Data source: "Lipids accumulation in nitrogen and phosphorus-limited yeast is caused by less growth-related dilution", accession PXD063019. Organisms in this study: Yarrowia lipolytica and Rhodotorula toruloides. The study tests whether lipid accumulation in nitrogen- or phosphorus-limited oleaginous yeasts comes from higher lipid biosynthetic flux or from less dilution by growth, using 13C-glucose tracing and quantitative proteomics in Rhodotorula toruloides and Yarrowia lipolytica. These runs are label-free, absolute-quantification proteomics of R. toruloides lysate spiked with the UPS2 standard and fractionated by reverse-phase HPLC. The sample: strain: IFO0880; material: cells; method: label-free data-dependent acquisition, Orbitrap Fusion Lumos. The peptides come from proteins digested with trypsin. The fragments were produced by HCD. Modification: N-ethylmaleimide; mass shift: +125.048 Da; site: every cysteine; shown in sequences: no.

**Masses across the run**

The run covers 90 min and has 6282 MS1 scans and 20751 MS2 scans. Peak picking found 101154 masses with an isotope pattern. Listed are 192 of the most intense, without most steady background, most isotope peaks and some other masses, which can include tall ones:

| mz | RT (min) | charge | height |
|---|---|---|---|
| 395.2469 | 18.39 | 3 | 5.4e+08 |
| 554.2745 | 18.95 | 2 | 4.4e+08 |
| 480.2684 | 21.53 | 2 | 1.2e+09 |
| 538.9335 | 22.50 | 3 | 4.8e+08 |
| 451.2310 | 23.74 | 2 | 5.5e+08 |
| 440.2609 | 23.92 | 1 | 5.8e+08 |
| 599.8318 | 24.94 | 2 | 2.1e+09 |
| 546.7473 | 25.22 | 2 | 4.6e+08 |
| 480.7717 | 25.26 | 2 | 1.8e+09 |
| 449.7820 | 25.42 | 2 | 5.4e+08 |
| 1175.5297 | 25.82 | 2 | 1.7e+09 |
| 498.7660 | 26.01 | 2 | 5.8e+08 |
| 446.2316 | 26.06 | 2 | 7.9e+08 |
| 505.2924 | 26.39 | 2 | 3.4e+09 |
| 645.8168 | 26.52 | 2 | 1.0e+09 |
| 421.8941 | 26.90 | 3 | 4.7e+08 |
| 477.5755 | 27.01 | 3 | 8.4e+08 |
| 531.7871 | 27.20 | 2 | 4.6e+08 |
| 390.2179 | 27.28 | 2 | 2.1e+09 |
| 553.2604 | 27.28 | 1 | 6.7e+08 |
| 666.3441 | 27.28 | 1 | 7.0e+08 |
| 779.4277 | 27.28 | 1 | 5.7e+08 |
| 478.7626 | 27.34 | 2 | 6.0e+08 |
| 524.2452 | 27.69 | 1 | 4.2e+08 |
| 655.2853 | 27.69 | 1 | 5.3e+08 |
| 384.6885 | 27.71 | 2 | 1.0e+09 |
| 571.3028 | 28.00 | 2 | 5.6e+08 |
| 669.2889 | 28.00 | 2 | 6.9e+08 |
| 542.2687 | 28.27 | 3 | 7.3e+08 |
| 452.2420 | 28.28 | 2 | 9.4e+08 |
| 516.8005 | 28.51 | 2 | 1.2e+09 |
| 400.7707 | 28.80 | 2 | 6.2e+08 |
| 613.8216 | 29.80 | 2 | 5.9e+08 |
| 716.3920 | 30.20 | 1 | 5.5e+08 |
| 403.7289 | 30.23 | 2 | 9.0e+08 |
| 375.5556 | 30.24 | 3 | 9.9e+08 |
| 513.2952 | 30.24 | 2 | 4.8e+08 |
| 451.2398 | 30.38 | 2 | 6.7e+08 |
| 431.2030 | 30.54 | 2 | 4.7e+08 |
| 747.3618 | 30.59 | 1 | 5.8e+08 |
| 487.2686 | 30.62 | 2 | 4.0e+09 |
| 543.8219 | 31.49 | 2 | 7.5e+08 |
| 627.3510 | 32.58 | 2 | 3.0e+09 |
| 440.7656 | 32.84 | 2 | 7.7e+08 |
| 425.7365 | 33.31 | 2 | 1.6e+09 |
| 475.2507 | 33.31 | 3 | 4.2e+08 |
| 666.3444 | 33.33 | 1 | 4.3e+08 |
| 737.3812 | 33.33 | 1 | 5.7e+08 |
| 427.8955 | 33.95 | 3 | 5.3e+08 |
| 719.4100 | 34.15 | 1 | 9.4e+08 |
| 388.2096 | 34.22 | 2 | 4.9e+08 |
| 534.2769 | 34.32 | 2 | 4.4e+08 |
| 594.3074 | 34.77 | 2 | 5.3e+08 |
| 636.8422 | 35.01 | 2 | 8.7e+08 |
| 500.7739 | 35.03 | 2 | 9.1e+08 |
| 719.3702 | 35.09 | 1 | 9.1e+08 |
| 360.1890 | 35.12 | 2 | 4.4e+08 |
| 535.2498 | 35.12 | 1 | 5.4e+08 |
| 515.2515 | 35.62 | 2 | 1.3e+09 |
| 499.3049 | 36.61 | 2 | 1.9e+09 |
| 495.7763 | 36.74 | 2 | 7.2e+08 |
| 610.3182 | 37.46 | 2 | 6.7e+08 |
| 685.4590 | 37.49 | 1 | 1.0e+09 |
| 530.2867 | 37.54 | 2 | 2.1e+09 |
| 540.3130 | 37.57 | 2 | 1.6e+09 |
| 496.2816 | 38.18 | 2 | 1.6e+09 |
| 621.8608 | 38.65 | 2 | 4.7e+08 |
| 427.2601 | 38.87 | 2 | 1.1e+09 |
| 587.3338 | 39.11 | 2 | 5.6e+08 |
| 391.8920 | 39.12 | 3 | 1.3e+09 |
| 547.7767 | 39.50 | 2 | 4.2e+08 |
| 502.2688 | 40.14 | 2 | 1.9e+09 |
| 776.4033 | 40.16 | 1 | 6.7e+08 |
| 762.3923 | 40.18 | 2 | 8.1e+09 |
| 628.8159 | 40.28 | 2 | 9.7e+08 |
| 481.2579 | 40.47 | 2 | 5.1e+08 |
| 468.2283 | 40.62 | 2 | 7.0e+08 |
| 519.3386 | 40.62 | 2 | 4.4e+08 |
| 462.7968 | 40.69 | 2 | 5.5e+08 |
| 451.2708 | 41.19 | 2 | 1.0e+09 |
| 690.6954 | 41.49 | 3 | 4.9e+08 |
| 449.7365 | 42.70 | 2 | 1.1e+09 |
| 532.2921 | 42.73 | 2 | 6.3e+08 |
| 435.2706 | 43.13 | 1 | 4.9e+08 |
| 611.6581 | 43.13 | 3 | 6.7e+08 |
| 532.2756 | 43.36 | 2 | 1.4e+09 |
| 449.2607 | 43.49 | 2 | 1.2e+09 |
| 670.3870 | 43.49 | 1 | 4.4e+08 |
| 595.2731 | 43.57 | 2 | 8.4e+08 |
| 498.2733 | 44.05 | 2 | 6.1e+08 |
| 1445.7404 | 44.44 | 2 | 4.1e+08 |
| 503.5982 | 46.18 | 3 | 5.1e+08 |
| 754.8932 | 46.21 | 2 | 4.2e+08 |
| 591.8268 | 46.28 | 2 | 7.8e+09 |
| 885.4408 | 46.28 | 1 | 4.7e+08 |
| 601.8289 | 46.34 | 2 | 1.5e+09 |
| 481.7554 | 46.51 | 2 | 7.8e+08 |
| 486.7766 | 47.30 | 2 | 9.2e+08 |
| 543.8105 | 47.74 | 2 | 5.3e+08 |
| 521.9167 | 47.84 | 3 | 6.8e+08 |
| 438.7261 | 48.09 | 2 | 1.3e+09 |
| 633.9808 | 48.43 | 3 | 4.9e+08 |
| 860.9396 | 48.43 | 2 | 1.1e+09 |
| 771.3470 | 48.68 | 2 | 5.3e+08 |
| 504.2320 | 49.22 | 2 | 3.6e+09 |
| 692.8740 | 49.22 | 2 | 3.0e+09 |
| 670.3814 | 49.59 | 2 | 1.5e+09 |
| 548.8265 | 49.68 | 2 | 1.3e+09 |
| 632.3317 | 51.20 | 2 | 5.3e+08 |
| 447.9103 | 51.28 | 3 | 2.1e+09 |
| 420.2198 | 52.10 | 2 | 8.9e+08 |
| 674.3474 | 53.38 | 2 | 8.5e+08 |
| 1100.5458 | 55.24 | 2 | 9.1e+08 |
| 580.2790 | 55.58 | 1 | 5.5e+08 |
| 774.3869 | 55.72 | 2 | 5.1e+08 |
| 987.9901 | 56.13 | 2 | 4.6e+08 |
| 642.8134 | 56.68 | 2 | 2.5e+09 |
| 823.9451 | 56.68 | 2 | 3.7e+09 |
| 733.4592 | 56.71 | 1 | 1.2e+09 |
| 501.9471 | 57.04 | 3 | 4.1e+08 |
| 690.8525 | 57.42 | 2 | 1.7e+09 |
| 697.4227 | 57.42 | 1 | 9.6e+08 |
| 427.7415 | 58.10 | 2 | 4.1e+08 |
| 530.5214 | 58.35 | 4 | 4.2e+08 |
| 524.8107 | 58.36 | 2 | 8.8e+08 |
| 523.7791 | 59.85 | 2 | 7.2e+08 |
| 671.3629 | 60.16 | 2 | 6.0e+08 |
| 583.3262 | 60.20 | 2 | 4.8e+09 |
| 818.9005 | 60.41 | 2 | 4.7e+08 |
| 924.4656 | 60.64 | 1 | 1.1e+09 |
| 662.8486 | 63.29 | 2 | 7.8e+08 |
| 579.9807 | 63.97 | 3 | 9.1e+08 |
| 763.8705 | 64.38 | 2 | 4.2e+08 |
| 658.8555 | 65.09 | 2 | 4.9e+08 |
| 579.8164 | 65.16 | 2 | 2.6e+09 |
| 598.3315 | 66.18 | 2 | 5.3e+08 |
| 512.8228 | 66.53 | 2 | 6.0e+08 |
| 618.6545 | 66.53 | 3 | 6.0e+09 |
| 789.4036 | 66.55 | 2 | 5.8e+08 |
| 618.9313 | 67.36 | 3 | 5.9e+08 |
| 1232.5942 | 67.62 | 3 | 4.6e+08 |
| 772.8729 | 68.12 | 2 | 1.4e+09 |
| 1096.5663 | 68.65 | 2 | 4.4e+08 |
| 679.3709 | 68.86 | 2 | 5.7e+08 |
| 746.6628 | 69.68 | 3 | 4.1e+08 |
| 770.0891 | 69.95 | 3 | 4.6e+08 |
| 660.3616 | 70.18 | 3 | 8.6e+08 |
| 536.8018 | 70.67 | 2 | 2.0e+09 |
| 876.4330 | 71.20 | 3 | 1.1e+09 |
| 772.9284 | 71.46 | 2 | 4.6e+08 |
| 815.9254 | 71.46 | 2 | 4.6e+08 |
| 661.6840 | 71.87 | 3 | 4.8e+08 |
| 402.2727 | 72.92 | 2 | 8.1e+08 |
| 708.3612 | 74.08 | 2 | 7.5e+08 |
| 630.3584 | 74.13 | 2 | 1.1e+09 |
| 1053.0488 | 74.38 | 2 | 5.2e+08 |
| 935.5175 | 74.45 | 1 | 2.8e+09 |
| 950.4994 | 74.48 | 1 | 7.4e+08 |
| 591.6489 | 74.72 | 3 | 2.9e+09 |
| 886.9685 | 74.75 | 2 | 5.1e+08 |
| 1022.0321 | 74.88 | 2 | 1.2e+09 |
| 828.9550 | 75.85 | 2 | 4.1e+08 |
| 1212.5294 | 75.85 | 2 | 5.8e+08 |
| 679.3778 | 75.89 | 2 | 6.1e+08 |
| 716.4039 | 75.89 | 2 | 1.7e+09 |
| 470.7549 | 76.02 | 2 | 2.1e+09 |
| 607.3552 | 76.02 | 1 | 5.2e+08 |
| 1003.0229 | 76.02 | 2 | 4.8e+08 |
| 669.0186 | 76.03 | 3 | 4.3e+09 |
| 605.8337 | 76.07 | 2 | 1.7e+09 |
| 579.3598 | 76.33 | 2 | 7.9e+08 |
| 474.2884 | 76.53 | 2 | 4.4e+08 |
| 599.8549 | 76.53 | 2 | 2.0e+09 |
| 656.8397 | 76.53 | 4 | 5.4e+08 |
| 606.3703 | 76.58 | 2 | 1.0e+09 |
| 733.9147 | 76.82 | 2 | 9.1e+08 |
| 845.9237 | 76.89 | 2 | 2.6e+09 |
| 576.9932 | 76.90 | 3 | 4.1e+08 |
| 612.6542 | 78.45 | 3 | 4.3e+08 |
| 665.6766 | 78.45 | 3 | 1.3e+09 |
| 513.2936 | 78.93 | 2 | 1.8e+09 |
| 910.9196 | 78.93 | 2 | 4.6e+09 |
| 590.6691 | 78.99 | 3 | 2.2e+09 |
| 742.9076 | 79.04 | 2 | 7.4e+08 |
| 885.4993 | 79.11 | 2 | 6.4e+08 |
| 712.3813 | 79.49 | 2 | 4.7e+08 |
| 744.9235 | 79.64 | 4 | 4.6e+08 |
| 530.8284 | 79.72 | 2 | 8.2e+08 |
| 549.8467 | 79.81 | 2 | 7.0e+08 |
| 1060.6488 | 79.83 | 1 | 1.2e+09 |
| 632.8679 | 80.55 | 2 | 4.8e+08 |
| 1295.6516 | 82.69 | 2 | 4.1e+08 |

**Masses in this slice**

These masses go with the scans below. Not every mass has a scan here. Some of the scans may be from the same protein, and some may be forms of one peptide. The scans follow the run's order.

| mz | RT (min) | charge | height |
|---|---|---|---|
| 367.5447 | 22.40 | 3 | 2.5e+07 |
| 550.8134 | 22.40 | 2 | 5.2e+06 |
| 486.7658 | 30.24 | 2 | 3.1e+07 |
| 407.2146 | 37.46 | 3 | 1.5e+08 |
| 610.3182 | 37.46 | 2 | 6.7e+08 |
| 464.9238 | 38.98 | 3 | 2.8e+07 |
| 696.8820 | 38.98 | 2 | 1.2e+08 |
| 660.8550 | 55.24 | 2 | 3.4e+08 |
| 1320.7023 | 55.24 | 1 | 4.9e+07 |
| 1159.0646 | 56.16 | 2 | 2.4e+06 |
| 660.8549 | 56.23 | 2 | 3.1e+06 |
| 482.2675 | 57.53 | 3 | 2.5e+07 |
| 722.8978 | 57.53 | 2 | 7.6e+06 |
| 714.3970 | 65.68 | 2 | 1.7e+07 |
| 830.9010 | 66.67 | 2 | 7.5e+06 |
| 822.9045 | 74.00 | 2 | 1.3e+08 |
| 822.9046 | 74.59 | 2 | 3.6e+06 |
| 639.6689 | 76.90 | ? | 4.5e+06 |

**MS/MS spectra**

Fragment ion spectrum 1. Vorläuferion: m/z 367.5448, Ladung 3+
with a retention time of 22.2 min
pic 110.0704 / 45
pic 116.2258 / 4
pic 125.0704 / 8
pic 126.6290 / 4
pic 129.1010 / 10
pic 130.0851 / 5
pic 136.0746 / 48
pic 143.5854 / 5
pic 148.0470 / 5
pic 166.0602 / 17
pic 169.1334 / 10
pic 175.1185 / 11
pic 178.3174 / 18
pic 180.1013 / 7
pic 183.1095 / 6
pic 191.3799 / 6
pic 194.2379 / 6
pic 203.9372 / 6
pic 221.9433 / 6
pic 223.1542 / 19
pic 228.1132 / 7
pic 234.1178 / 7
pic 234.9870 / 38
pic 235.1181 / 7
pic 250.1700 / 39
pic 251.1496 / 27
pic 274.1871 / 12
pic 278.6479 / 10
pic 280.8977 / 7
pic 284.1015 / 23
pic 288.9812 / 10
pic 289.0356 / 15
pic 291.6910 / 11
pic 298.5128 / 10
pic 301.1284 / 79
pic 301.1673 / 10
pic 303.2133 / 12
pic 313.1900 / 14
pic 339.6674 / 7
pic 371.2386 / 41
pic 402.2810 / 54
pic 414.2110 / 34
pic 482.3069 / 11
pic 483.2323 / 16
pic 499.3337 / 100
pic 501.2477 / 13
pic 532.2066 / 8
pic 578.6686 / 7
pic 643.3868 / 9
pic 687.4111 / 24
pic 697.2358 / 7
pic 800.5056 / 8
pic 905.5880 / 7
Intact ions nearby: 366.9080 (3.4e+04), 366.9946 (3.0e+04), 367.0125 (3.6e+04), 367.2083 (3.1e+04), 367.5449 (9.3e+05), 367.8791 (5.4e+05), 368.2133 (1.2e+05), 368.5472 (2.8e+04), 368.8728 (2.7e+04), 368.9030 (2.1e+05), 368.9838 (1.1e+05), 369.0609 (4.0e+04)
Interpreted peaks: 303.21: y2, 402.28: y3, 499.33: y4, 250.17: y4++, 687.41: y6, 313.19: y8+++, 301.13: b2, 414.21: b3, 501.25: b4, 129.10: y1-H2O, 130.09: y1-NH3, 482.31: y4-NH3, 291.69: y5-H2O++, 483.23: b4-H2O, 223.15: internal HL-CO, 251.15: internal HL, 110.07: imm H, 136.07: imm Y
Possible sequences:
* YHLSTPVRK: confident, 99%
Source protein: Arp2/3 complex 34 kDa subunit (FGENESH: predicted gene_15.254, A0A0K3CQY0)

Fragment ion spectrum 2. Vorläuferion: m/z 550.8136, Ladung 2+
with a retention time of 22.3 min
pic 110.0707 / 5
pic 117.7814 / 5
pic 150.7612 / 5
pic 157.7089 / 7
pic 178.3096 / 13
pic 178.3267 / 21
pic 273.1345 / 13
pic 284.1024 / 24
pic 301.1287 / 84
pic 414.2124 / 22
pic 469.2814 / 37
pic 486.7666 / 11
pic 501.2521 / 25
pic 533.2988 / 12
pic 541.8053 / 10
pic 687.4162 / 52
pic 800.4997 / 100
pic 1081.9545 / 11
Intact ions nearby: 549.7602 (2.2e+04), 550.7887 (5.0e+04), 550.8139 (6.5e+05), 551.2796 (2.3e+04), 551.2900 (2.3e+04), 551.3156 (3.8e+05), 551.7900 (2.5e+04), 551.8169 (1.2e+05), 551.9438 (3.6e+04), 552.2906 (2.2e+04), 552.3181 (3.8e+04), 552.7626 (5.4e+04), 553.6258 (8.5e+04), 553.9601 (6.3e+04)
The same neutral mass as scan 1, in a different charge state and at about the same time. The peaks in common include scan 1's b2, b3, b4 and y6.
Interpreted peaks: 687.42: y6, 800.50: y7, 469.28: y8++, 301.13: b2, 414.21: b3, 501.25: b4, 273.13: a2, 541.81: precursor-H2O++, 110.07: imm H
Possible sequences:
* YHLSTPVRK: confident, 99%
Source protein: Arp2/3 complex 34 kDa subunit (FGENESH: predicted gene_15.254, A0A0K3CQY0)

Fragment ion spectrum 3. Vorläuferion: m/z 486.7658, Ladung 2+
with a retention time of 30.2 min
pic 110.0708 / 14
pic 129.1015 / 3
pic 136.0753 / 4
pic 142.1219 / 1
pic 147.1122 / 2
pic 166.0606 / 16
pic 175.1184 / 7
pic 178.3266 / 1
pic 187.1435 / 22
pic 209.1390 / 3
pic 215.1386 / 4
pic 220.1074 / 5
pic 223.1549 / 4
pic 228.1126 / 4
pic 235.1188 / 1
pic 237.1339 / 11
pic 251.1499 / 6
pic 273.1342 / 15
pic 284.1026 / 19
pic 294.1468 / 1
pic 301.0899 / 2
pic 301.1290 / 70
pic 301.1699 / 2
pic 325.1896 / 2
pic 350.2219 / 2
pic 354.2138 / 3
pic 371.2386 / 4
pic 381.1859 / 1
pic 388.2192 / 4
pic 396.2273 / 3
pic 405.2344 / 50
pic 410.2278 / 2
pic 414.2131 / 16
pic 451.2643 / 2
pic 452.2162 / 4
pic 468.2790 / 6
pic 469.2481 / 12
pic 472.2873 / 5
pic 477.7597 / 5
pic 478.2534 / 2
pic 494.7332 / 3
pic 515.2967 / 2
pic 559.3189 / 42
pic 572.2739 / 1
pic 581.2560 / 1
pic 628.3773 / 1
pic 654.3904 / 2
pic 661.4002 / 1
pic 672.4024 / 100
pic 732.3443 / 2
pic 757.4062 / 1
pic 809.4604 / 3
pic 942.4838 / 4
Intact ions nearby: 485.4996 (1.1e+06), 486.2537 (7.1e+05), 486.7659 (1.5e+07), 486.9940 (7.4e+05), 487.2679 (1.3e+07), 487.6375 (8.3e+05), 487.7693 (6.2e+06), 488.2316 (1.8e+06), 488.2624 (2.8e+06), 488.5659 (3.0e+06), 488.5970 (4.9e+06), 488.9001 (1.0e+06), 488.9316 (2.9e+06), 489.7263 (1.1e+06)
Compared with scan 1, this peptide measures about 128.10 Da lighter. Recurring here: scan 1's b2 and b3. Shifted by that mass: scan 1's y2 to 175.12 (y1 here), y4 to 371.24 (y3 here), y6 to 559.32 (y5 here).
Interpreted peaks: 175.12: y1, 371.24: y3, 472.29: y4, 559.32: y5, 672.40: y6, 809.46: y7, 405.23: y7++, 301.13: b2, 414.21: b3, 354.21: y3-NH3, 654.39: y6-H2O, 396.23: y7-H2O++, 273.13: a2, 477.76: precursor-H2O++, 478.25: precursor-NH3++, 223.15: internal HL-CO, 251.15: internal HL, 110.07: imm H, 136.08: imm Y
Possible sequences:
* YHLSTPVR: confident, 99%
Source protein: Arp2/3 complex 34 kDa subunit (FGENESH: predicted gene_15.254, A0A0K3CQY0)
Looks chimeric with: TIVHPLNTESAM[Oxidation]K/3 at m/z 486.25, with 147.11: y1, 215.14: b2, 294.15: y2, 451.26: b4, 452.22: y4, 581.26: y5, 661.40: b6

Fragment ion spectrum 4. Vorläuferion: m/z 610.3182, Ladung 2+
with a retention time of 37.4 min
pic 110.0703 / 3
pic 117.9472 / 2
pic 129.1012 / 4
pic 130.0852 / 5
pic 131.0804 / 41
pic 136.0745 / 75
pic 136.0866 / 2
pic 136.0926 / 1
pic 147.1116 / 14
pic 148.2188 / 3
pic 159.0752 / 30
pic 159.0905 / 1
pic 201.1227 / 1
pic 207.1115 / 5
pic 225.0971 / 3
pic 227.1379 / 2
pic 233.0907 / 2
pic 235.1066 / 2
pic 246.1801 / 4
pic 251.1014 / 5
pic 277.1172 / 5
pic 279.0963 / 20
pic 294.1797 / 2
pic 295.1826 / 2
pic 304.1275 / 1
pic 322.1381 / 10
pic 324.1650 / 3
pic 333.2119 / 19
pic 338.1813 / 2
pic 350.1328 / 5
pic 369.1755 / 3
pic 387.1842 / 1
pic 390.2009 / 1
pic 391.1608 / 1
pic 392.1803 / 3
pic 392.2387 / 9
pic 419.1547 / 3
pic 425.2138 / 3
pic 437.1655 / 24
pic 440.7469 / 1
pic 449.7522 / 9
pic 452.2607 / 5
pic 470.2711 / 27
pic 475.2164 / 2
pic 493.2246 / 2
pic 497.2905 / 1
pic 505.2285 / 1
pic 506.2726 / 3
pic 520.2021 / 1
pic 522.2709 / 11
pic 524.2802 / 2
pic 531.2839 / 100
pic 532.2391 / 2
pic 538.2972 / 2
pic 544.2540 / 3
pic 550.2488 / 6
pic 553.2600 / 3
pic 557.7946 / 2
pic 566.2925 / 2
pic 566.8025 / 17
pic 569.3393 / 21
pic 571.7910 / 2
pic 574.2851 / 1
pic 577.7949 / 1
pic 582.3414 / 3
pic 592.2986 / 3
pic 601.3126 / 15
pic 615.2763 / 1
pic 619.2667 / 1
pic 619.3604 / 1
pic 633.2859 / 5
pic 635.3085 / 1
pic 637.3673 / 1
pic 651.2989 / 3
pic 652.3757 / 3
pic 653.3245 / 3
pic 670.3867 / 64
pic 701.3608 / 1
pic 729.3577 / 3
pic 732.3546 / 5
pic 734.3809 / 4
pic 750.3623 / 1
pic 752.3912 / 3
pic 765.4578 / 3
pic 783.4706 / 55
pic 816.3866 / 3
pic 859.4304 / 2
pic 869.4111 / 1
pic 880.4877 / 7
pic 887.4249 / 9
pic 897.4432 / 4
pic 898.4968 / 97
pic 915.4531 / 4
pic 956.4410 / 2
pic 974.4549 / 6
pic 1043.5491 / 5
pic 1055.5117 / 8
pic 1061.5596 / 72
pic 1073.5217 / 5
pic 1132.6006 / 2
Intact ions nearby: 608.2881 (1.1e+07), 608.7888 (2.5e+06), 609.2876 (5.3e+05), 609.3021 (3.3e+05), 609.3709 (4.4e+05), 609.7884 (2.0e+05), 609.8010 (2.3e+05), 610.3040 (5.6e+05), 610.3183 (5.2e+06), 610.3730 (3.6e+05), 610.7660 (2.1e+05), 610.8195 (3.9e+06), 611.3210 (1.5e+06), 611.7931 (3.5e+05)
Interpreted peaks: 147.11: y1, 246.18: y2, 333.21: y3, 470.27: y4, 569.34: y5, 670.39: y6, 783.47: y7, 392.24: y7++, 898.50: y8, 449.75: y8++, 1061.56: y9, 531.28: y9++, 1132.60: y10, 566.80: y10++, 159.08: b2, 322.14: b3, 437.17: b4, 550.25: b5, 651.30: b6, 750.36: b7, 887.42: b8, 974.45: b9, 1073.52: b10, 129.10: y1-H2O, 130.09: y1-NH3, 452.26: y4-H2O, 652.38: y6-H2O, 765.46: y7-H2O, 880.49: y8-H2O, 440.75: y8-H2O++, 1043.55: y9-H2O, 557.79: y10-H2O++, 304.13: b3-H2O, 419.15: b4-H2O, 532.24: b5-H2O, 633.29: b6-H2O, 732.35: b7-H2O, 869.41: b8-H2O, 956.44: b9-H2O, 1055.51: b10-H2O, 131.08: a2, 859.43: a8, 601.31: precursor-H2O++, 201.12: internal TV, 207.11: internal AY-CO, 225.10: internal HS, 235.11: internal AY, 251.10: internal YD-CO, 279.10: internal YD, 324.17: internal VHS, 338.18: internal TVH, 350.13: internal AYD, 392.18: internal YDL, 425.21: internal TVHS, 493.22: internal YDLT, 110.07: imm H, 136.07: imm Y
Possible sequences:
* SAYDLTVHSVK: confident, 99%
Source protein: glycine--tRNA ligase (AAT19DRAFT_15504, A0A2T0A7F7)

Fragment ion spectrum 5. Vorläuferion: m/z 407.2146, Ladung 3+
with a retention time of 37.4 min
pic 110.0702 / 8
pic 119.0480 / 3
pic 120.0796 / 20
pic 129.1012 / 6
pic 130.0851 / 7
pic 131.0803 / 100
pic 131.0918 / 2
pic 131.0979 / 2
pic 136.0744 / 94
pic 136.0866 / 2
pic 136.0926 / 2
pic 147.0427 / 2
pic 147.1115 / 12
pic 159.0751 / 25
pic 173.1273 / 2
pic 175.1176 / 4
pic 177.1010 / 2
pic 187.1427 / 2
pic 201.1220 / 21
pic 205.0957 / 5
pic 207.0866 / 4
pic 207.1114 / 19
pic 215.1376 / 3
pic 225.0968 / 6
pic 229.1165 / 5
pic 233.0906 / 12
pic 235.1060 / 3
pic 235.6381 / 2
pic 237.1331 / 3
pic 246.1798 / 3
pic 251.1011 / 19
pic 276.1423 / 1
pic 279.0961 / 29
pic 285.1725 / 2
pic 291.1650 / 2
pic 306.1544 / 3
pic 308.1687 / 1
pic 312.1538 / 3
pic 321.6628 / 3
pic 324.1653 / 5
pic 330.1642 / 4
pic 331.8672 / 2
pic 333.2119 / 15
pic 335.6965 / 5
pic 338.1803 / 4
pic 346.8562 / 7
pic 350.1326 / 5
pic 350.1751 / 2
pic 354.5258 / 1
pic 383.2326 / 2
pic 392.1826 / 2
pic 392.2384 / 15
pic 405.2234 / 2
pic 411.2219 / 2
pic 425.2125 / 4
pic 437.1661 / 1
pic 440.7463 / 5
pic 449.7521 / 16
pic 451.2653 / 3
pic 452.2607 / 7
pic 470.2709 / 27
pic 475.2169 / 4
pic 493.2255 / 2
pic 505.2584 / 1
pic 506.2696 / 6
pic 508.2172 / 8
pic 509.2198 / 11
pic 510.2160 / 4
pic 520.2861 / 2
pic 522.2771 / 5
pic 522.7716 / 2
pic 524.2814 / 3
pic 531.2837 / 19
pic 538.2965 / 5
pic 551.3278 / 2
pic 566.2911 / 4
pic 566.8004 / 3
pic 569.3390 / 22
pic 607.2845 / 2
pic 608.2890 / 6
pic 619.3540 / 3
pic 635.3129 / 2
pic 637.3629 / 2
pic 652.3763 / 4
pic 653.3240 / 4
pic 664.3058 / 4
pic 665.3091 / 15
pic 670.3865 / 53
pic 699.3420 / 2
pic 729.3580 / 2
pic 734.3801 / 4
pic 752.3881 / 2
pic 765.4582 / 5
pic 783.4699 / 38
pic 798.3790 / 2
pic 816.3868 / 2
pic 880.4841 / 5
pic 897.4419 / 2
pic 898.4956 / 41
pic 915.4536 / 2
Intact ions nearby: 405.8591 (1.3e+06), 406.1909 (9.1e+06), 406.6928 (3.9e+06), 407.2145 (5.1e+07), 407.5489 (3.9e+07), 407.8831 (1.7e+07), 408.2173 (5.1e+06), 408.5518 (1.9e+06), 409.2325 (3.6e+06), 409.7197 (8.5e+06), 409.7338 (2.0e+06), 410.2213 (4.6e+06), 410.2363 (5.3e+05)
The same neutral mass as scan 4, at another charge and at about the same time. The peaks in common include scan 4's y5, y6, y7, y7++, y8, y8++, y9++ and y10++.
Interpreted peaks: 147.11: y1, 246.18: y2, 333.21: y3, 470.27: y4, 235.64: y4++, 569.34: y5, 285.17: y5++, 670.39: y6, 335.70: y6++, 783.47: y7, 392.24: y7++, 898.50: y8, 449.75: y8++, 531.28: y9++, 354.53: y9+++, 566.80: y10++, 159.08: b2, 437.17: b4, 129.10: y1-H2O, 130.09: y1-NH3, 452.26: y4-H2O, 551.33: y5-H2O, 652.38: y6-H2O, 765.46: y7-H2O, 383.23: y7-H2O++, 880.48: y8-H2O, 440.75: y8-H2O++, 522.28: y9-H2O++, 522.77: y9-NH3++, 131.08: a2, 173.13: internal TV-CO, 187.14: internal LT-CO, 201.12: internal TV, 207.09: internal HS-H2O, 207.11: internal AY-CO, 215.14: internal LT, 225.10: internal HS, 229.12: internal DL, 235.11: internal AY, 237.13: internal VH, 251.10: internal YD-CO, 279.10: internal YD, 306.15: internal VHS-H2O, 312.15: internal DLT-H2O, 324.17: internal VHS, 330.16: internal DLT, 338.18: internal TVH, 350.13: internal AYD, 392.18: internal YDL, 425.21: internal TVHS, 451.27: internal LTVH, 493.23: internal YDLT, 110.07: imm H, 136.07: imm Y
Possible sequences:
* SAYDLTVHSVK: confident, 99%
Source protein: glycine--tRNA ligase (AAT19DRAFT_15504, A0A2T0A7F7)

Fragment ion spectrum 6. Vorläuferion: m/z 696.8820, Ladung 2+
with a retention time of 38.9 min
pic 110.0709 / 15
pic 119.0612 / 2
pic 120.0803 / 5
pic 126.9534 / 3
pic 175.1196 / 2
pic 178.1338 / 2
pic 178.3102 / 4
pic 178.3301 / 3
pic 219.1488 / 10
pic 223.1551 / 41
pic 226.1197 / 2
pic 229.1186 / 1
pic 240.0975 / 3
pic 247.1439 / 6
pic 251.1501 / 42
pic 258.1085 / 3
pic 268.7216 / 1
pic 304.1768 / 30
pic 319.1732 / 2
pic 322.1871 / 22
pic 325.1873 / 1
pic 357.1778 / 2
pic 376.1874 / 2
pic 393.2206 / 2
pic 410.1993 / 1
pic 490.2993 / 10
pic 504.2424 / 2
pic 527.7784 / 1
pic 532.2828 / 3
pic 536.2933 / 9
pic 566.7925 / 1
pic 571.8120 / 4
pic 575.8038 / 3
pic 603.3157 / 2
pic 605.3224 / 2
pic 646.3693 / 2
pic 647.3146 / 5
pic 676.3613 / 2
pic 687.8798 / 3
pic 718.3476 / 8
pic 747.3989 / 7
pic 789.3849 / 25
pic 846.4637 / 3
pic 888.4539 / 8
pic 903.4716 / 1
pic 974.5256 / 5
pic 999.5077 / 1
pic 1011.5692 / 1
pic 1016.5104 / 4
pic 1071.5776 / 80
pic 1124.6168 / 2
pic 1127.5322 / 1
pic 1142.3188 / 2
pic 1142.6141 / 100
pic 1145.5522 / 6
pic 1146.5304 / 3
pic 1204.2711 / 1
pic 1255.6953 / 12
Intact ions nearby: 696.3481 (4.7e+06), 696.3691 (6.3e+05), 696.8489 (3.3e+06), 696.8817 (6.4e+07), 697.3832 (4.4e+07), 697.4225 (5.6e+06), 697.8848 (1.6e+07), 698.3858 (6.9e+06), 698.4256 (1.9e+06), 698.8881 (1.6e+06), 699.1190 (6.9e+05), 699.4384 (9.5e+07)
Interpreted peaks: 175.12: y1, 490.30: y4, 605.32: y5, 676.36: y6, 747.40: y7, 846.46: y8, 974.53: y9, 1071.58: y10, 536.29: y10++, 1142.61: y11, 571.81: y11++, 1255.70: y12, 251.15: b2, 322.19: b3, 646.37: b6, 903.47: b9, 527.78: y10-NH3++, 304.18: b3-H2O, 223.16: a2, 687.88: precursor-H2O++, 226.12: internal PQ, 258.11: internal AAD, 325.19: internal PQV, 357.18: internal VAAD, 110.07: imm H
Possible sequences:
* HIAPQVAADTITR: confident, 99%
Source protein: Arp2/3 complex 34 kDa subunit (FGENESH: predicted gene_15.254, A0A0K3CQY0)

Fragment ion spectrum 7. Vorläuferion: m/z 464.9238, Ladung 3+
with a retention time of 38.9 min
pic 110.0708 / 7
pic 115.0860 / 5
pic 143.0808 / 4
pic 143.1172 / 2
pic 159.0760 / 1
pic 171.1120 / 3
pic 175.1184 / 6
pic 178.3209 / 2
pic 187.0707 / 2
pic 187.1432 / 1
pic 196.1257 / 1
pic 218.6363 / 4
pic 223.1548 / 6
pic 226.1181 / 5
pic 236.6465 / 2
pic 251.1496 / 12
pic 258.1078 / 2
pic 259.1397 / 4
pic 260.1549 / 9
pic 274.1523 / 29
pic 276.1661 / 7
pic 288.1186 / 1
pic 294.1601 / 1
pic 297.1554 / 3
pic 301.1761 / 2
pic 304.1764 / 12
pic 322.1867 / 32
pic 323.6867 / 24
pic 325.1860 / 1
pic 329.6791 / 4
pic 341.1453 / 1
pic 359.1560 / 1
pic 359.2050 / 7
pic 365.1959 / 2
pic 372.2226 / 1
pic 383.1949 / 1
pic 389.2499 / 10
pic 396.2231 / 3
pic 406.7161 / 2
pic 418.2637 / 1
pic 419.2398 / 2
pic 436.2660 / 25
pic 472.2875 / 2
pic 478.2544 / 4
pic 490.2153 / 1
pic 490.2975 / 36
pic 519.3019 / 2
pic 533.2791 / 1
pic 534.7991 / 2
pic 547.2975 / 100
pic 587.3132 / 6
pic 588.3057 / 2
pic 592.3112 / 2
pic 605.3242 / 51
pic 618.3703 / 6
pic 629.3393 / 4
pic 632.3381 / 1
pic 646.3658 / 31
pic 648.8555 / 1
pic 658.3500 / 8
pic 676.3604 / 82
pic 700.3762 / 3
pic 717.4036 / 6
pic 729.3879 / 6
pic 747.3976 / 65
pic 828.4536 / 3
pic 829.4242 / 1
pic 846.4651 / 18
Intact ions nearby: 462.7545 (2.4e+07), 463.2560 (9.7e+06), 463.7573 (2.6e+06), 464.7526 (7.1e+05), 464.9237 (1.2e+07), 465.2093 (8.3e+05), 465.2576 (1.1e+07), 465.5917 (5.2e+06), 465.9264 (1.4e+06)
The same neutral mass as scan 6, at another charge and at about the same time. Shared peaks include that scan's b3, b6, y1, y4, y5, y6, y7 and y8.
Interpreted peaks: 175.12: y1, 276.17: y2, 389.25: y3, 490.30: y4, 605.32: y5, 676.36: y6, 747.40: y7, 846.47: y8, 251.15: b2, 322.19: b3, 419.24: b4, 547.30: b5, 274.15: b5++, 646.37: b6, 323.69: b6++, 717.40: b7, 359.21: b7++, 259.14: y2-NH3, 372.22: y3-NH3, 472.29: y4-H2O, 236.65: y4-H2O++, 587.31: y5-H2O, 294.16: y5-H2O++, 658.35: y6-H2O, 329.68: y6-H2O++, 729.39: y7-H2O, 365.20: y7-H2O++, 828.45: y8-H2O, 304.18: b3-H2O, 629.34: b6-NH3, 700.38: b7-NH3, 223.15: a2, 519.30: a5, 618.37: a6, 115.09: internal AA-CO, 143.08: internal AA, 143.12: internal VA-CO, 159.08: internal AD-CO, 171.11: internal VA, 187.07: internal AD, 226.12: internal PQ, 258.11: internal AAD, 288.12: internal ADT, 297.16: internal APQ, 325.19: internal PQV, 359.16: internal AADT, 396.22: internal APQV, 110.07: imm H
Possible sequences:
* HIAPQVAADTITR: confident, 99%
Source protein: Arp2/3 complex 34 kDa subunit (FGENESH: predicted gene_15.254, A0A0K3CQY0)

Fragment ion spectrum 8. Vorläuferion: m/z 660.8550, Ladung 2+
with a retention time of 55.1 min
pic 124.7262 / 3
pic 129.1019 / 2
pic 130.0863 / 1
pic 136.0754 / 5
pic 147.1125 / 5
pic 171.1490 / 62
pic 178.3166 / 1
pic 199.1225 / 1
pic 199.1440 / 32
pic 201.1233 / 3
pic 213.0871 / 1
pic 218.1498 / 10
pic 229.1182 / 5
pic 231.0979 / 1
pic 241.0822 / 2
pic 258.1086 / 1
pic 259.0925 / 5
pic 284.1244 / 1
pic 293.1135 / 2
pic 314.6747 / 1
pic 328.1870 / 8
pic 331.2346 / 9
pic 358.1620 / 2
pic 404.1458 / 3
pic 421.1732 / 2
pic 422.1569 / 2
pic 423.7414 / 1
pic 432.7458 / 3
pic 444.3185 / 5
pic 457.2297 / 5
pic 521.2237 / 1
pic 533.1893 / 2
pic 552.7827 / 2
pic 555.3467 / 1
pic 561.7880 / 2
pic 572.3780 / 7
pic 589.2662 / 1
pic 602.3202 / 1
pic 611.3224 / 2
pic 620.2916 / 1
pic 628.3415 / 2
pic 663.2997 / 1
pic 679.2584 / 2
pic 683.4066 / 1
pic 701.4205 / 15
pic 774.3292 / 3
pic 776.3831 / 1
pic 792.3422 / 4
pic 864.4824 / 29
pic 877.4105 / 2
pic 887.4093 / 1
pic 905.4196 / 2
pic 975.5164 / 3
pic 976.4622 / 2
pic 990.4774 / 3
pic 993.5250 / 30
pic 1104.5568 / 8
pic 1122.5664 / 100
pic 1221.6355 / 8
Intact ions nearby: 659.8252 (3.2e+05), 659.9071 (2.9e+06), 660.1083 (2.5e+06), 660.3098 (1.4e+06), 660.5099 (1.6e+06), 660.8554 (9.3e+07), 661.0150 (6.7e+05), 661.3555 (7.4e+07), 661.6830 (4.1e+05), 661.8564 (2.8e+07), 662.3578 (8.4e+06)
Interpreted peaks: 147.11: y1, 218.15: y2, 331.23: y3, 444.32: y4, 572.38: y5, 701.42: y6, 864.48: y7, 432.75: y7++, 993.53: y8, 1122.57: y9, 561.79: y9++, 1221.64: y10, 611.32: y10++, 199.14: b2, 328.19: b3, 457.23: b4, 620.29: b5, 990.48: b8, 129.10: y1-H2O, 130.09: y1-NH3, 201.12: y2-NH3, 555.35: y5-NH3, 683.41: y6-H2O, 423.74: y7-H2O++, 975.52: y8-H2O, 1104.56: y9-H2O, 552.78: y9-H2O++, 602.32: y10-H2O++, 171.15: a2, 229.12: internal VE, 231.10: internal EE-CO, 241.08: internal EE-H2O, 258.11: internal EQ, 259.09: internal EE, 293.11: internal EY, 358.16: internal VEE, 404.15: internal EEY-H2O, 421.17: internal YEQ, 422.16: internal EEY, 521.22: internal VEEY, 136.08: imm Y
Possible sequences:
* VVEEYEQILAK: confident, 99%
Source protein: glycine--tRNA ligase (AAT19DRAFT_15504, A0A2T0A7F7)

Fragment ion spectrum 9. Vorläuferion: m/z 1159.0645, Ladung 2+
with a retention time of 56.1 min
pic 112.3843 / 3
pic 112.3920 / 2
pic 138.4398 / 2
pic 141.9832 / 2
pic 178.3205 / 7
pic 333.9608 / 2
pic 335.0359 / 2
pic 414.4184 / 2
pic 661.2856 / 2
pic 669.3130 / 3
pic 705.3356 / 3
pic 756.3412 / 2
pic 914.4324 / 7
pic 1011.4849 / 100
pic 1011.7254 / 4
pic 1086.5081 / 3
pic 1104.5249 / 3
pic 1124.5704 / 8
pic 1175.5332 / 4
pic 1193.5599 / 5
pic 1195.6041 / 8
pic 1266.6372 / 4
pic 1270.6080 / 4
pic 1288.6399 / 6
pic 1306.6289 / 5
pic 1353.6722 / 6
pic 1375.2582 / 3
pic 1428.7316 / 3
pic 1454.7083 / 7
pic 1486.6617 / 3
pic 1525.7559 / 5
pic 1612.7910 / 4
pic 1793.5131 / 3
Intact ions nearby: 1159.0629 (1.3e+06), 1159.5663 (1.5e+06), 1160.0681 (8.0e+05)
Interpreted peaks: 661.29: y6, 914.43: y9, 1011.48: y10, 1124.57: y11, 1195.60: y12, 1266.64: y13, 1353.67: y14, 1454.71: y15, 1525.76: y16, 1612.79: y17, 705.34: b8, 1193.56: b14, 1306.63: b15, 1104.52: b13-H2O, 1175.53: b14-H2O, 1288.64: b15-H2O
Possible sequences:
* STTSGSLASATSAALPPGVEGENGR: probable, 90%
Source protein: BY PROTMAP: gi|472587033|gb|EMS24532.1| vacuolar sorting protein, Vps52/Sac2 family protein [Rhodosporidium toruloides NP11] gi|647394782|emb|CDR36016.1| RHTO0S01e12332g1_1 [Rhodosporidium toruloides] (FGENESH: predicted gene_2.355, A0A0K3C9Y3)

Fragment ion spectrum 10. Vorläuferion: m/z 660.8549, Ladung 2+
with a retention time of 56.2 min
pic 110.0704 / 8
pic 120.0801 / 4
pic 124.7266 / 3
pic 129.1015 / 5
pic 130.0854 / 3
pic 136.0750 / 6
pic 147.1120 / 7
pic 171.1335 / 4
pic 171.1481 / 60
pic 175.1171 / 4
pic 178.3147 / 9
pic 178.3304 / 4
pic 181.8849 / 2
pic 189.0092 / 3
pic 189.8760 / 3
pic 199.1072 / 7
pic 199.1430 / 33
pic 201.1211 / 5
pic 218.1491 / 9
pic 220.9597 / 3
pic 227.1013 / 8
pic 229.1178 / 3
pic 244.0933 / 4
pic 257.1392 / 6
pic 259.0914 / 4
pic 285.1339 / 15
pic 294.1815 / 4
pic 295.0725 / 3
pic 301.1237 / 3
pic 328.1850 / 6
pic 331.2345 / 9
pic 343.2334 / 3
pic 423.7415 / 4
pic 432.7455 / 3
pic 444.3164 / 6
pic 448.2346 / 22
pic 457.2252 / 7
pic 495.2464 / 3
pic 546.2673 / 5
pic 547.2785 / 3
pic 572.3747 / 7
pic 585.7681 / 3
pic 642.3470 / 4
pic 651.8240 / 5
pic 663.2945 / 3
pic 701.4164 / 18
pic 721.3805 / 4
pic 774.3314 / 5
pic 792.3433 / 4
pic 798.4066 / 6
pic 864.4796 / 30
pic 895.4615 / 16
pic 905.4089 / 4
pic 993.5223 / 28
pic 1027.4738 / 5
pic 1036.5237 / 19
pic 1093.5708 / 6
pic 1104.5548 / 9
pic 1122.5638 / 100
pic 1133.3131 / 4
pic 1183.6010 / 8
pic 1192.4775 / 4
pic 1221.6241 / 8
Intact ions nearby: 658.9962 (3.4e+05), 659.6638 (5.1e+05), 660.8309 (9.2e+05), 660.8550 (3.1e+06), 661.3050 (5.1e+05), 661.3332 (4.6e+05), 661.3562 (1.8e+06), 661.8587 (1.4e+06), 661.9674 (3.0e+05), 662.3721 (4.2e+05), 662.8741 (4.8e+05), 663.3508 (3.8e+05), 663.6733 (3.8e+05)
Same precursor as scan 8. Recurring here: that scan's y4, y5, y6, y7, y7++, y8, y9 and y10.
Interpreted peaks: 147.11: y1, 218.15: y2, 331.23: y3, 444.32: y4, 572.37: y5, 701.42: y6, 864.48: y7, 432.75: y7++, 993.52: y8, 1122.56: y9, 1221.62: y10, 199.14: b2, 328.19: b3, 457.23: b4, 129.10: y1-H2O, 130.09: y1-NH3, 201.12: y2-NH3, 423.74: y7-H2O++, 1104.55: y9-H2O, 171.15: a2, 229.12: internal VE, 259.09: internal EE, 136.08: imm Y
Possible sequences:
* VVEEYEQILAK: confident, 99%
Source protein: glycine--tRNA ligase (AAT19DRAFT_15504, A0A2T0A7F7)

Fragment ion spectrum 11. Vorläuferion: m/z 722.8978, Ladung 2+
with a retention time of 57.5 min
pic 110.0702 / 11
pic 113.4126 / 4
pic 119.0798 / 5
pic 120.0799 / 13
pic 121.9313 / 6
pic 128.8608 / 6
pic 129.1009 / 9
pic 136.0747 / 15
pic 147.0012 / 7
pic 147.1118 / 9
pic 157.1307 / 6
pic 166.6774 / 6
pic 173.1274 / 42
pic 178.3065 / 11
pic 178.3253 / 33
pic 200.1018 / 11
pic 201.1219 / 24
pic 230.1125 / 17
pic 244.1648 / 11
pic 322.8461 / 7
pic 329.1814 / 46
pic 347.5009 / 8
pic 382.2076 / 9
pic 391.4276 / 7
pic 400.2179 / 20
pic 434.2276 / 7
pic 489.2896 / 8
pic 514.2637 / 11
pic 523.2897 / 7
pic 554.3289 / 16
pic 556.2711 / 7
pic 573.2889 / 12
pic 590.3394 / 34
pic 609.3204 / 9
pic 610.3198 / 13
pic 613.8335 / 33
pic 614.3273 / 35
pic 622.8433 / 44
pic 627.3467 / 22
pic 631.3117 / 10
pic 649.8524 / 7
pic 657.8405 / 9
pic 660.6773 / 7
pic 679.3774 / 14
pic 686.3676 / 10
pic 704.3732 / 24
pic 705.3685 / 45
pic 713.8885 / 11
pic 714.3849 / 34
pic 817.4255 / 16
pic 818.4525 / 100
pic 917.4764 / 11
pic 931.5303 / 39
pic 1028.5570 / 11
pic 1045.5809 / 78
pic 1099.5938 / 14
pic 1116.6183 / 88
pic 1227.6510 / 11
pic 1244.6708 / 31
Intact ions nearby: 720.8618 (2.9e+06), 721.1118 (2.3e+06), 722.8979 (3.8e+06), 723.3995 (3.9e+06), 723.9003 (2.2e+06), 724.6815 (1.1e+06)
Interpreted peaks: 147.11: y1, 489.29: y3, 590.34: y4, 705.37: y5, 818.45: y6, 931.53: y7, 1045.58: y8, 523.29: y8++, 1116.62: y9, 1244.67: y10, 622.84: y10++, 679.38: y11++, 201.12: b2, 329.18: b3, 400.22: b4, 514.26: b5, 627.35: b6, 649.85: b11++, 129.10: y1-H2O, 1028.56: y8-NH3, 1099.59: y9-NH3, 1227.65: y10-NH3, 613.83: y10-H2O++, 614.33: y10-NH3++, 382.21: b4-H2O, 610.32: b6-NH3, 173.13: a2, 713.89: precursor-H2O++, 714.38: precursor-NH3++, 200.10: internal QA
Possible sequences:
* SLQANIIDTWRK: confident, 99%
Source protein: glycine--tRNA ligase (AAT19DRAFT_15504, A0A2T0A7F7)

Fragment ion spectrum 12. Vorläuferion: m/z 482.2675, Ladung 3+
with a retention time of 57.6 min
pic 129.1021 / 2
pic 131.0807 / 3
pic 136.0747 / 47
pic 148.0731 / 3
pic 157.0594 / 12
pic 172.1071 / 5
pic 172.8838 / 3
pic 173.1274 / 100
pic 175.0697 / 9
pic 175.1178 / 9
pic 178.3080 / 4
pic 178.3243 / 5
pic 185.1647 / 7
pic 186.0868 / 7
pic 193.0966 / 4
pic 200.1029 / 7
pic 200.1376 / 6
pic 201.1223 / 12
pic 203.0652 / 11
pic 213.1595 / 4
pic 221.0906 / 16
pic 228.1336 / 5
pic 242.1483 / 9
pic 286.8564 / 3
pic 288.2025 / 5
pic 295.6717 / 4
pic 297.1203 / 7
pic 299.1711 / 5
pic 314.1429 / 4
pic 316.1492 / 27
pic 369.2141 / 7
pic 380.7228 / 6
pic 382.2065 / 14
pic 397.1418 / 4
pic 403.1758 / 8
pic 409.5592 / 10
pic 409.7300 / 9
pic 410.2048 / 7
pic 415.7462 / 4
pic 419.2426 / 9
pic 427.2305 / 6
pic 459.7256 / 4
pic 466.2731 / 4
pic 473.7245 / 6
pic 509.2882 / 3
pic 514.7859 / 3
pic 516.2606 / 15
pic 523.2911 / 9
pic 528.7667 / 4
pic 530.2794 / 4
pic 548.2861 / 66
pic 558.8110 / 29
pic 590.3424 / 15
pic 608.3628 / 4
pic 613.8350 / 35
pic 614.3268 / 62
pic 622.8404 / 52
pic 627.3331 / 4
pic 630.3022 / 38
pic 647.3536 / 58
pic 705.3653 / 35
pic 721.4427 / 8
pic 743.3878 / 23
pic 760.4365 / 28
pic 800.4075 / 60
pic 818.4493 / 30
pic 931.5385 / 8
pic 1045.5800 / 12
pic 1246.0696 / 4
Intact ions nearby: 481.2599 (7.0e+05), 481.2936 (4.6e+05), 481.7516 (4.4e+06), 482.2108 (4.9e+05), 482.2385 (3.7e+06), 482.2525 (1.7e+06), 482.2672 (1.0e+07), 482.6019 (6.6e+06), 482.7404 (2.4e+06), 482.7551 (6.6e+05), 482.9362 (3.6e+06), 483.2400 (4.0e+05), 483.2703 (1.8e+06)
Same neutral mass as scan 11, in a different charge state and at about the same time. Shared peaks include scan 11's b2, y4, y5, y6, y7, y8, y8++ and y10++.
Interpreted peaks: 590.34: y4, 295.67: y4++, 705.37: y5, 818.45: y6, 409.73: y6++, 931.54: y7, 466.27: y7++, 1045.58: y8, 523.29: y8++, 558.81: y9++, 622.84: y10++, 201.12: b2, 129.10: y1-H2O, 514.79: y8-NH3++, 613.84: y10-H2O++, 614.33: y10-NH3++, 382.21: b4-H2O, 173.13: a2, 172.11: internal QA-CO, 186.09: internal AN, 200.10: internal QA, 200.14: internal NI-CO, 228.13: internal NI, 242.15: internal LQ, 299.17: internal ANI, 314.14: internal QAN, 427.23: internal LQAN
Possible sequences:
* SLQANIIDTWRK: confident, 99%
Source protein: glycine--tRNA ligase (AAT19DRAFT_15504, A0A2T0A7F7)

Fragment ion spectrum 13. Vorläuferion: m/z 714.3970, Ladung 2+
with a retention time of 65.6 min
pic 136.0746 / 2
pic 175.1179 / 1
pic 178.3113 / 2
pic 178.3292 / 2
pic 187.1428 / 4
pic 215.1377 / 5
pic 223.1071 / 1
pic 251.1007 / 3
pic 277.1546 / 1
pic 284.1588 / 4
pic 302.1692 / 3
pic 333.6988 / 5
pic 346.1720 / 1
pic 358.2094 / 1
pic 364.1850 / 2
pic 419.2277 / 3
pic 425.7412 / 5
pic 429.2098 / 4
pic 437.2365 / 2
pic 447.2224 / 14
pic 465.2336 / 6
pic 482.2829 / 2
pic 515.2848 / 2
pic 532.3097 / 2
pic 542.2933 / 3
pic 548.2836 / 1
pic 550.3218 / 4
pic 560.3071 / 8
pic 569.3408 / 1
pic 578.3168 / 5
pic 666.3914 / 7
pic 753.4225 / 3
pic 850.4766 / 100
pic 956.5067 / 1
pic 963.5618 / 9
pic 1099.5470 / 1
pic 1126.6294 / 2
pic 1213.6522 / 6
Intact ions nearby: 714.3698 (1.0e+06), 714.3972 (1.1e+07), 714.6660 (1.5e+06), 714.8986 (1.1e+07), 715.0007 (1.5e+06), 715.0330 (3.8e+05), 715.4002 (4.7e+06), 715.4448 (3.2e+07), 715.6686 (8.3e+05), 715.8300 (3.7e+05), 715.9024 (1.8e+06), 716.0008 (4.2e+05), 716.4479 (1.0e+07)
Interpreted peaks: 175.12: y1, 569.34: y5, 666.39: y6, 333.70: y6++, 753.42: y7, 850.48: y8, 425.74: y8++, 963.56: y9, 482.28: y9++, 1126.63: y10, 1213.65: y11, 215.14: b2, 302.17: b3, 465.23: b4, 578.32: b5, 956.51: b9, 358.21: y3-NH3, 284.16: b3-H2O, 447.22: b4-H2O, 560.31: b5-H2O, 187.14: a2, 437.24: a4, 550.32: a5, 223.11: internal SY-CO, 251.10: internal SY, 277.15: internal YL, 346.17: internal LSY-H2O, 364.19: internal LSY, 136.07: imm Y
Possible sequences:
* TLSYLPSPPPSLR: confident, 99%
Source protein: Uncharacterized protein (FGENESH: predicted gene_2.264, A0A0K3C6C7)

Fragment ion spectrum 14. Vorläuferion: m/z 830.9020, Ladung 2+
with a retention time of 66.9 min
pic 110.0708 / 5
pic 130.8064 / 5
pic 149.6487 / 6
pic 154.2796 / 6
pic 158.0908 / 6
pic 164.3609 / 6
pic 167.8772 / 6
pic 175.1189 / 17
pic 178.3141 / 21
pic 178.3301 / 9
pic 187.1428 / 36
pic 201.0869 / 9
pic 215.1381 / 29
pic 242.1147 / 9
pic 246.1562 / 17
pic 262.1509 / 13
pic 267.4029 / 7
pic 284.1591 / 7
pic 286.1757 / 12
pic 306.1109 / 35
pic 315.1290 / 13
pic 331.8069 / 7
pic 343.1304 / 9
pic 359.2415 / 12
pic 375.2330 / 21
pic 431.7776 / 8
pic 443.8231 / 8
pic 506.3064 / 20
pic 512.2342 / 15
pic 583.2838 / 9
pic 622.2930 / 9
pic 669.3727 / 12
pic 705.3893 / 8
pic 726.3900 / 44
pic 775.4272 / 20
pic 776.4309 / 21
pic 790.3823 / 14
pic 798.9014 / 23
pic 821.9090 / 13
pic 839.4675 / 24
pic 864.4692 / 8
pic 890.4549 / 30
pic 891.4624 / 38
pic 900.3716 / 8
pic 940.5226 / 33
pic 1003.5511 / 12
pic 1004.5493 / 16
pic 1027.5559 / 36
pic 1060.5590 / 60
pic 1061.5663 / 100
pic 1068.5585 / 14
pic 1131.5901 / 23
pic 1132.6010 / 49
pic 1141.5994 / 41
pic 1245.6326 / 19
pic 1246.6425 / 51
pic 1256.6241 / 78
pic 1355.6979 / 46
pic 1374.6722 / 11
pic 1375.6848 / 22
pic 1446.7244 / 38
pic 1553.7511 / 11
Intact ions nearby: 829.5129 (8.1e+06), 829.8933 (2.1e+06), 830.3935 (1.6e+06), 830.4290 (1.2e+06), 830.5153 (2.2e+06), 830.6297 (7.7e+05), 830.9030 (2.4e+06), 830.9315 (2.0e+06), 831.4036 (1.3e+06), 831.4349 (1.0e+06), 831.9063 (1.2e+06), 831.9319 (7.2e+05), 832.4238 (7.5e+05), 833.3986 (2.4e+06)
Interpreted peaks: 175.12: y1, 246.16: y2, 359.24: y3, 506.31: y4, 669.37: y5, 726.39: y6, 839.47: y7, 940.52: y8, 1027.56: y9, 1141.60: y10, 1256.62: y11, 1355.70: y12, 306.11: b3, 158.09: y1-NH3, 242.11: b3-CH4SO, 798.90: precursor-CH4SO++
Possible sequences:
* TGM[Oxidation]VDNSTLGYFIAR: confident, 99%
Source protein: glycine--tRNA ligase (AAT19DRAFT_15504, A0A2T0A7F7)

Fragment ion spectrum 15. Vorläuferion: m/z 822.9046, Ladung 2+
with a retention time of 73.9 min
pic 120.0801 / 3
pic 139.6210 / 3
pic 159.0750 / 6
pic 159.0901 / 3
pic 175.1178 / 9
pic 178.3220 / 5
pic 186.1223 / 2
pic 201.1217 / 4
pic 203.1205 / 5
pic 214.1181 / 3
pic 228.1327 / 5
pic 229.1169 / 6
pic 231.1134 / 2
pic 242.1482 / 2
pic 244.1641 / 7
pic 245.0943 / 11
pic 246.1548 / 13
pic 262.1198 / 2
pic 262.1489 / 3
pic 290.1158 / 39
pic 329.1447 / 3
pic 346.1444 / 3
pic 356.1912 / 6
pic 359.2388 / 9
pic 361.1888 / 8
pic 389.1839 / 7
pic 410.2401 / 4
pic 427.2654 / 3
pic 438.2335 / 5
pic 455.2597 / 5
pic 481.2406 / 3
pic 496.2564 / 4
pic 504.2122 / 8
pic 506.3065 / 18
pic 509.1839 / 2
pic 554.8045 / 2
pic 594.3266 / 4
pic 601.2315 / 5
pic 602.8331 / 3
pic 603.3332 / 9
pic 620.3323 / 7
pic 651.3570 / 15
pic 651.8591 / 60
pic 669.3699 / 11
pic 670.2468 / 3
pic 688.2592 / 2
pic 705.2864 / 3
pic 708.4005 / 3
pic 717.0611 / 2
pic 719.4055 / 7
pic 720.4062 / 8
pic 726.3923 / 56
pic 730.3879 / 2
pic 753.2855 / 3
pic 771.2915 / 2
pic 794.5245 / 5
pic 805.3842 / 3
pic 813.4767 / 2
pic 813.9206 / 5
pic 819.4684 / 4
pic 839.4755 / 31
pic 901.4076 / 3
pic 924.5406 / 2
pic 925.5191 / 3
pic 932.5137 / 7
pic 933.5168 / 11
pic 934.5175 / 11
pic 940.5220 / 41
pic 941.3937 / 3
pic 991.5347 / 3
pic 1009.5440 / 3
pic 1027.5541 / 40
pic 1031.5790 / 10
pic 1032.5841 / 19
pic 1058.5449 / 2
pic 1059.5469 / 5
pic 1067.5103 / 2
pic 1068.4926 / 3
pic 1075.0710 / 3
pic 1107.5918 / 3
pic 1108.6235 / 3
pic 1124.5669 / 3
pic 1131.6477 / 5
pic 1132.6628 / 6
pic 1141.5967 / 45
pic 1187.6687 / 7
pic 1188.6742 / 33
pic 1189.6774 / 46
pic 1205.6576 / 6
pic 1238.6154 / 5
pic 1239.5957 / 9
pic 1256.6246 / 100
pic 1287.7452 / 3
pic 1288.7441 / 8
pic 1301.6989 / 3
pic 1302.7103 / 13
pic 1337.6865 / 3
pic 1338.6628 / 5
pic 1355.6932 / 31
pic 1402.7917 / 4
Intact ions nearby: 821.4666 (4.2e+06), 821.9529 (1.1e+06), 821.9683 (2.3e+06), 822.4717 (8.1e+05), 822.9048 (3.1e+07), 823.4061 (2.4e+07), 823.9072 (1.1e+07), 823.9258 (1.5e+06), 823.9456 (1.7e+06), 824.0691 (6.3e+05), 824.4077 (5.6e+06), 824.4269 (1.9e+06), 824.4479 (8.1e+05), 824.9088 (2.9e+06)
Compared with scan 14, the neutral mass is about 15.99 Da lighter. Recurring here: scan 14's y5, y6, y7, y8, y9, y10, y11 and y12. Shifted by that mass: that scan's b3 to 290.12.
Interpreted peaks: 175.12: y1, 246.15: y2, 359.24: y3, 506.31: y4, 669.37: y5, 726.39: y6, 839.48: y7, 940.52: y8, 1027.55: y9, 1141.60: y10, 1256.62: y11, 1355.69: y12, 159.08: b2, 290.12: b3, 389.18: b4, 504.21: b5, 705.29: b7, 1009.54: y9-H2O, 1124.57: y10-NH3, 1238.62: y11-H2O, 1239.60: y11-NH3, 1337.69: y12-H2O, 1338.66: y12-NH3, 601.23: b6-NH3, 688.26: b7-NH3, 901.41: b9-H2O, 262.12: a3, 361.19: a4, 203.12: internal MV-CO, 231.11: internal MV, 329.14: internal VDN, 346.14: internal MVD, 481.24: internal LGYF, 120.08: imm F
Possible sequences:
* TGMVDNSTLGYFIAR: confident, 99%
Source protein: glycine--tRNA ligase (AAT19DRAFT_15504, A0A2T0A7F7)

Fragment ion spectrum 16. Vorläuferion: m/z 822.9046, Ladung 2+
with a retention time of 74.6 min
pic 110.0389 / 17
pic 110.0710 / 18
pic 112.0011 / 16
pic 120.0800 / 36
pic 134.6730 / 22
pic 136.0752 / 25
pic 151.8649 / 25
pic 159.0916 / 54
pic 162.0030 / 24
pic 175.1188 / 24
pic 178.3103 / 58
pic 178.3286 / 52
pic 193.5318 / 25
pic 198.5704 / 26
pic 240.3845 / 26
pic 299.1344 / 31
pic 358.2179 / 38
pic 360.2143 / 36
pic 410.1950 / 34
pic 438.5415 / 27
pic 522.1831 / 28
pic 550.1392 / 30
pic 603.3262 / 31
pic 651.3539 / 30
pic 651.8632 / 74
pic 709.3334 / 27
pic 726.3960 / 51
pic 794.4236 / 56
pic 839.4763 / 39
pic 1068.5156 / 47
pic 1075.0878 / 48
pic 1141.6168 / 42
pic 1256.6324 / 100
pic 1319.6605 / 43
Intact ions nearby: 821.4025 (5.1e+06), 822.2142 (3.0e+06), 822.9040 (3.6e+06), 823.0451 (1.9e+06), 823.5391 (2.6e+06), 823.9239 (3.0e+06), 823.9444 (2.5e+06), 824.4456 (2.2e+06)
Same precursor as scan 15. The peaks in common include that scan's y1, y6, y7, y10 and y11.
Interpreted peaks: 175.12: y1, 726.40: y6, 839.48: y7, 1141.62: y10, 1256.63: y11, 120.08: imm F, 136.08: imm Y
Possible sequences:
* TGMVDNSTLGYFIAR: probable, 90%
Source protein: glycine--tRNA ligase (AAT19DRAFT_15504, A0A2T0A7F7)

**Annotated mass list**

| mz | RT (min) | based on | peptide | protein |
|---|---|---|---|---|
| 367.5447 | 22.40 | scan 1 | YHLSTPVRK | Arp2/3 complex 34 kDa subunit (A0A0K3CQY0) |
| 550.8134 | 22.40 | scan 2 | YHLSTPVRK | Arp2/3 complex 34 kDa subunit (A0A0K3CQY0) |
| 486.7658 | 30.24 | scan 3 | YHLSTPVR | Arp2/3 complex 34 kDa subunit (A0A0K3CQY0) |
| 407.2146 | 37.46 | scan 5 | SAYDLTVHSVK | glycine--tRNA ligase (A0A2T0A7F7) |
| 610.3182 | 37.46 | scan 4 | SAYDLTVHSVK | glycine--tRNA ligase (A0A2T0A7F7) |
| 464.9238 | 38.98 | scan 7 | HIAPQVAADTITR | Arp2/3 complex 34 kDa subunit (A0A0K3CQY0) |
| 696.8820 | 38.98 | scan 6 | HIAPQVAADTITR | Arp2/3 complex 34 kDa subunit (A0A0K3CQY0) |
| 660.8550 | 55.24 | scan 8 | VVEEYEQILAK | glycine--tRNA ligase (A0A2T0A7F7) |
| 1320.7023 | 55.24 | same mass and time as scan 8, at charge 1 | VVEEYEQILAK | glycine--tRNA ligase (A0A2T0A7F7) |
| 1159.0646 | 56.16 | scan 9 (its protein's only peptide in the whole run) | STTSGSLASATSAALPPGVEGENGR | BY PROTMAP: gi|472587033|gb|EMS24532.1| vacuolar sorting protein, Vps52/Sac2 family protein [Rhodosporidium toruloides NP11] gi|647394782|emb|CDR36016.1| RHTO0S01e12332g1_1 [Rhodosporidium toruloides] (A0A0K3C9Y3) (rests on one peptide) |
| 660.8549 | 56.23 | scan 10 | VVEEYEQILAK | glycine--tRNA ligase (A0A2T0A7F7) |
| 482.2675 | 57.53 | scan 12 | SLQANIIDTWRK | glycine--tRNA ligase (A0A2T0A7F7) |
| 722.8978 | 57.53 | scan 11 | SLQANIIDTWRK | glycine--tRNA ligase (A0A2T0A7F7) |
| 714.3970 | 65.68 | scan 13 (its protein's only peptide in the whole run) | TLSYLPSPPPSLR | Uncharacterized protein (A0A0K3C6C7) (rests on one peptide) |
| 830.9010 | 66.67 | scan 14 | TGM[Oxidation]VDNSTLGYFIAR | glycine--tRNA ligase (A0A2T0A7F7) |
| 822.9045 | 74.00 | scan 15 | TGMVDNSTLGYFIAR | glycine--tRNA ligase (A0A2T0A7F7) |
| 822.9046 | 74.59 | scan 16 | TGMVDNSTLGYFIAR | glycine--tRNA ligase (A0A2T0A7F7) |
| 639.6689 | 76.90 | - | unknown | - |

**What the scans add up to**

- Scans 1, 2, 3, 6 and 7: 3 peptides of Arp2/3 complex 34 kDa subunit (FGENESH: predicted gene_15.254, A0A0K3CQY0). These scans cover residues 38-46 and 244-256 of its 315 residues.
- Scans 4, 5, 8, 10, 11, 12, 14, 15 and 16: 4 peptides of glycine--tRNA ligase (AAT19DRAFT_15504, A0A2T0A7F7). These scans cover residues 125-136, 233-243, 397-411 and 464-474 of its 729 residues.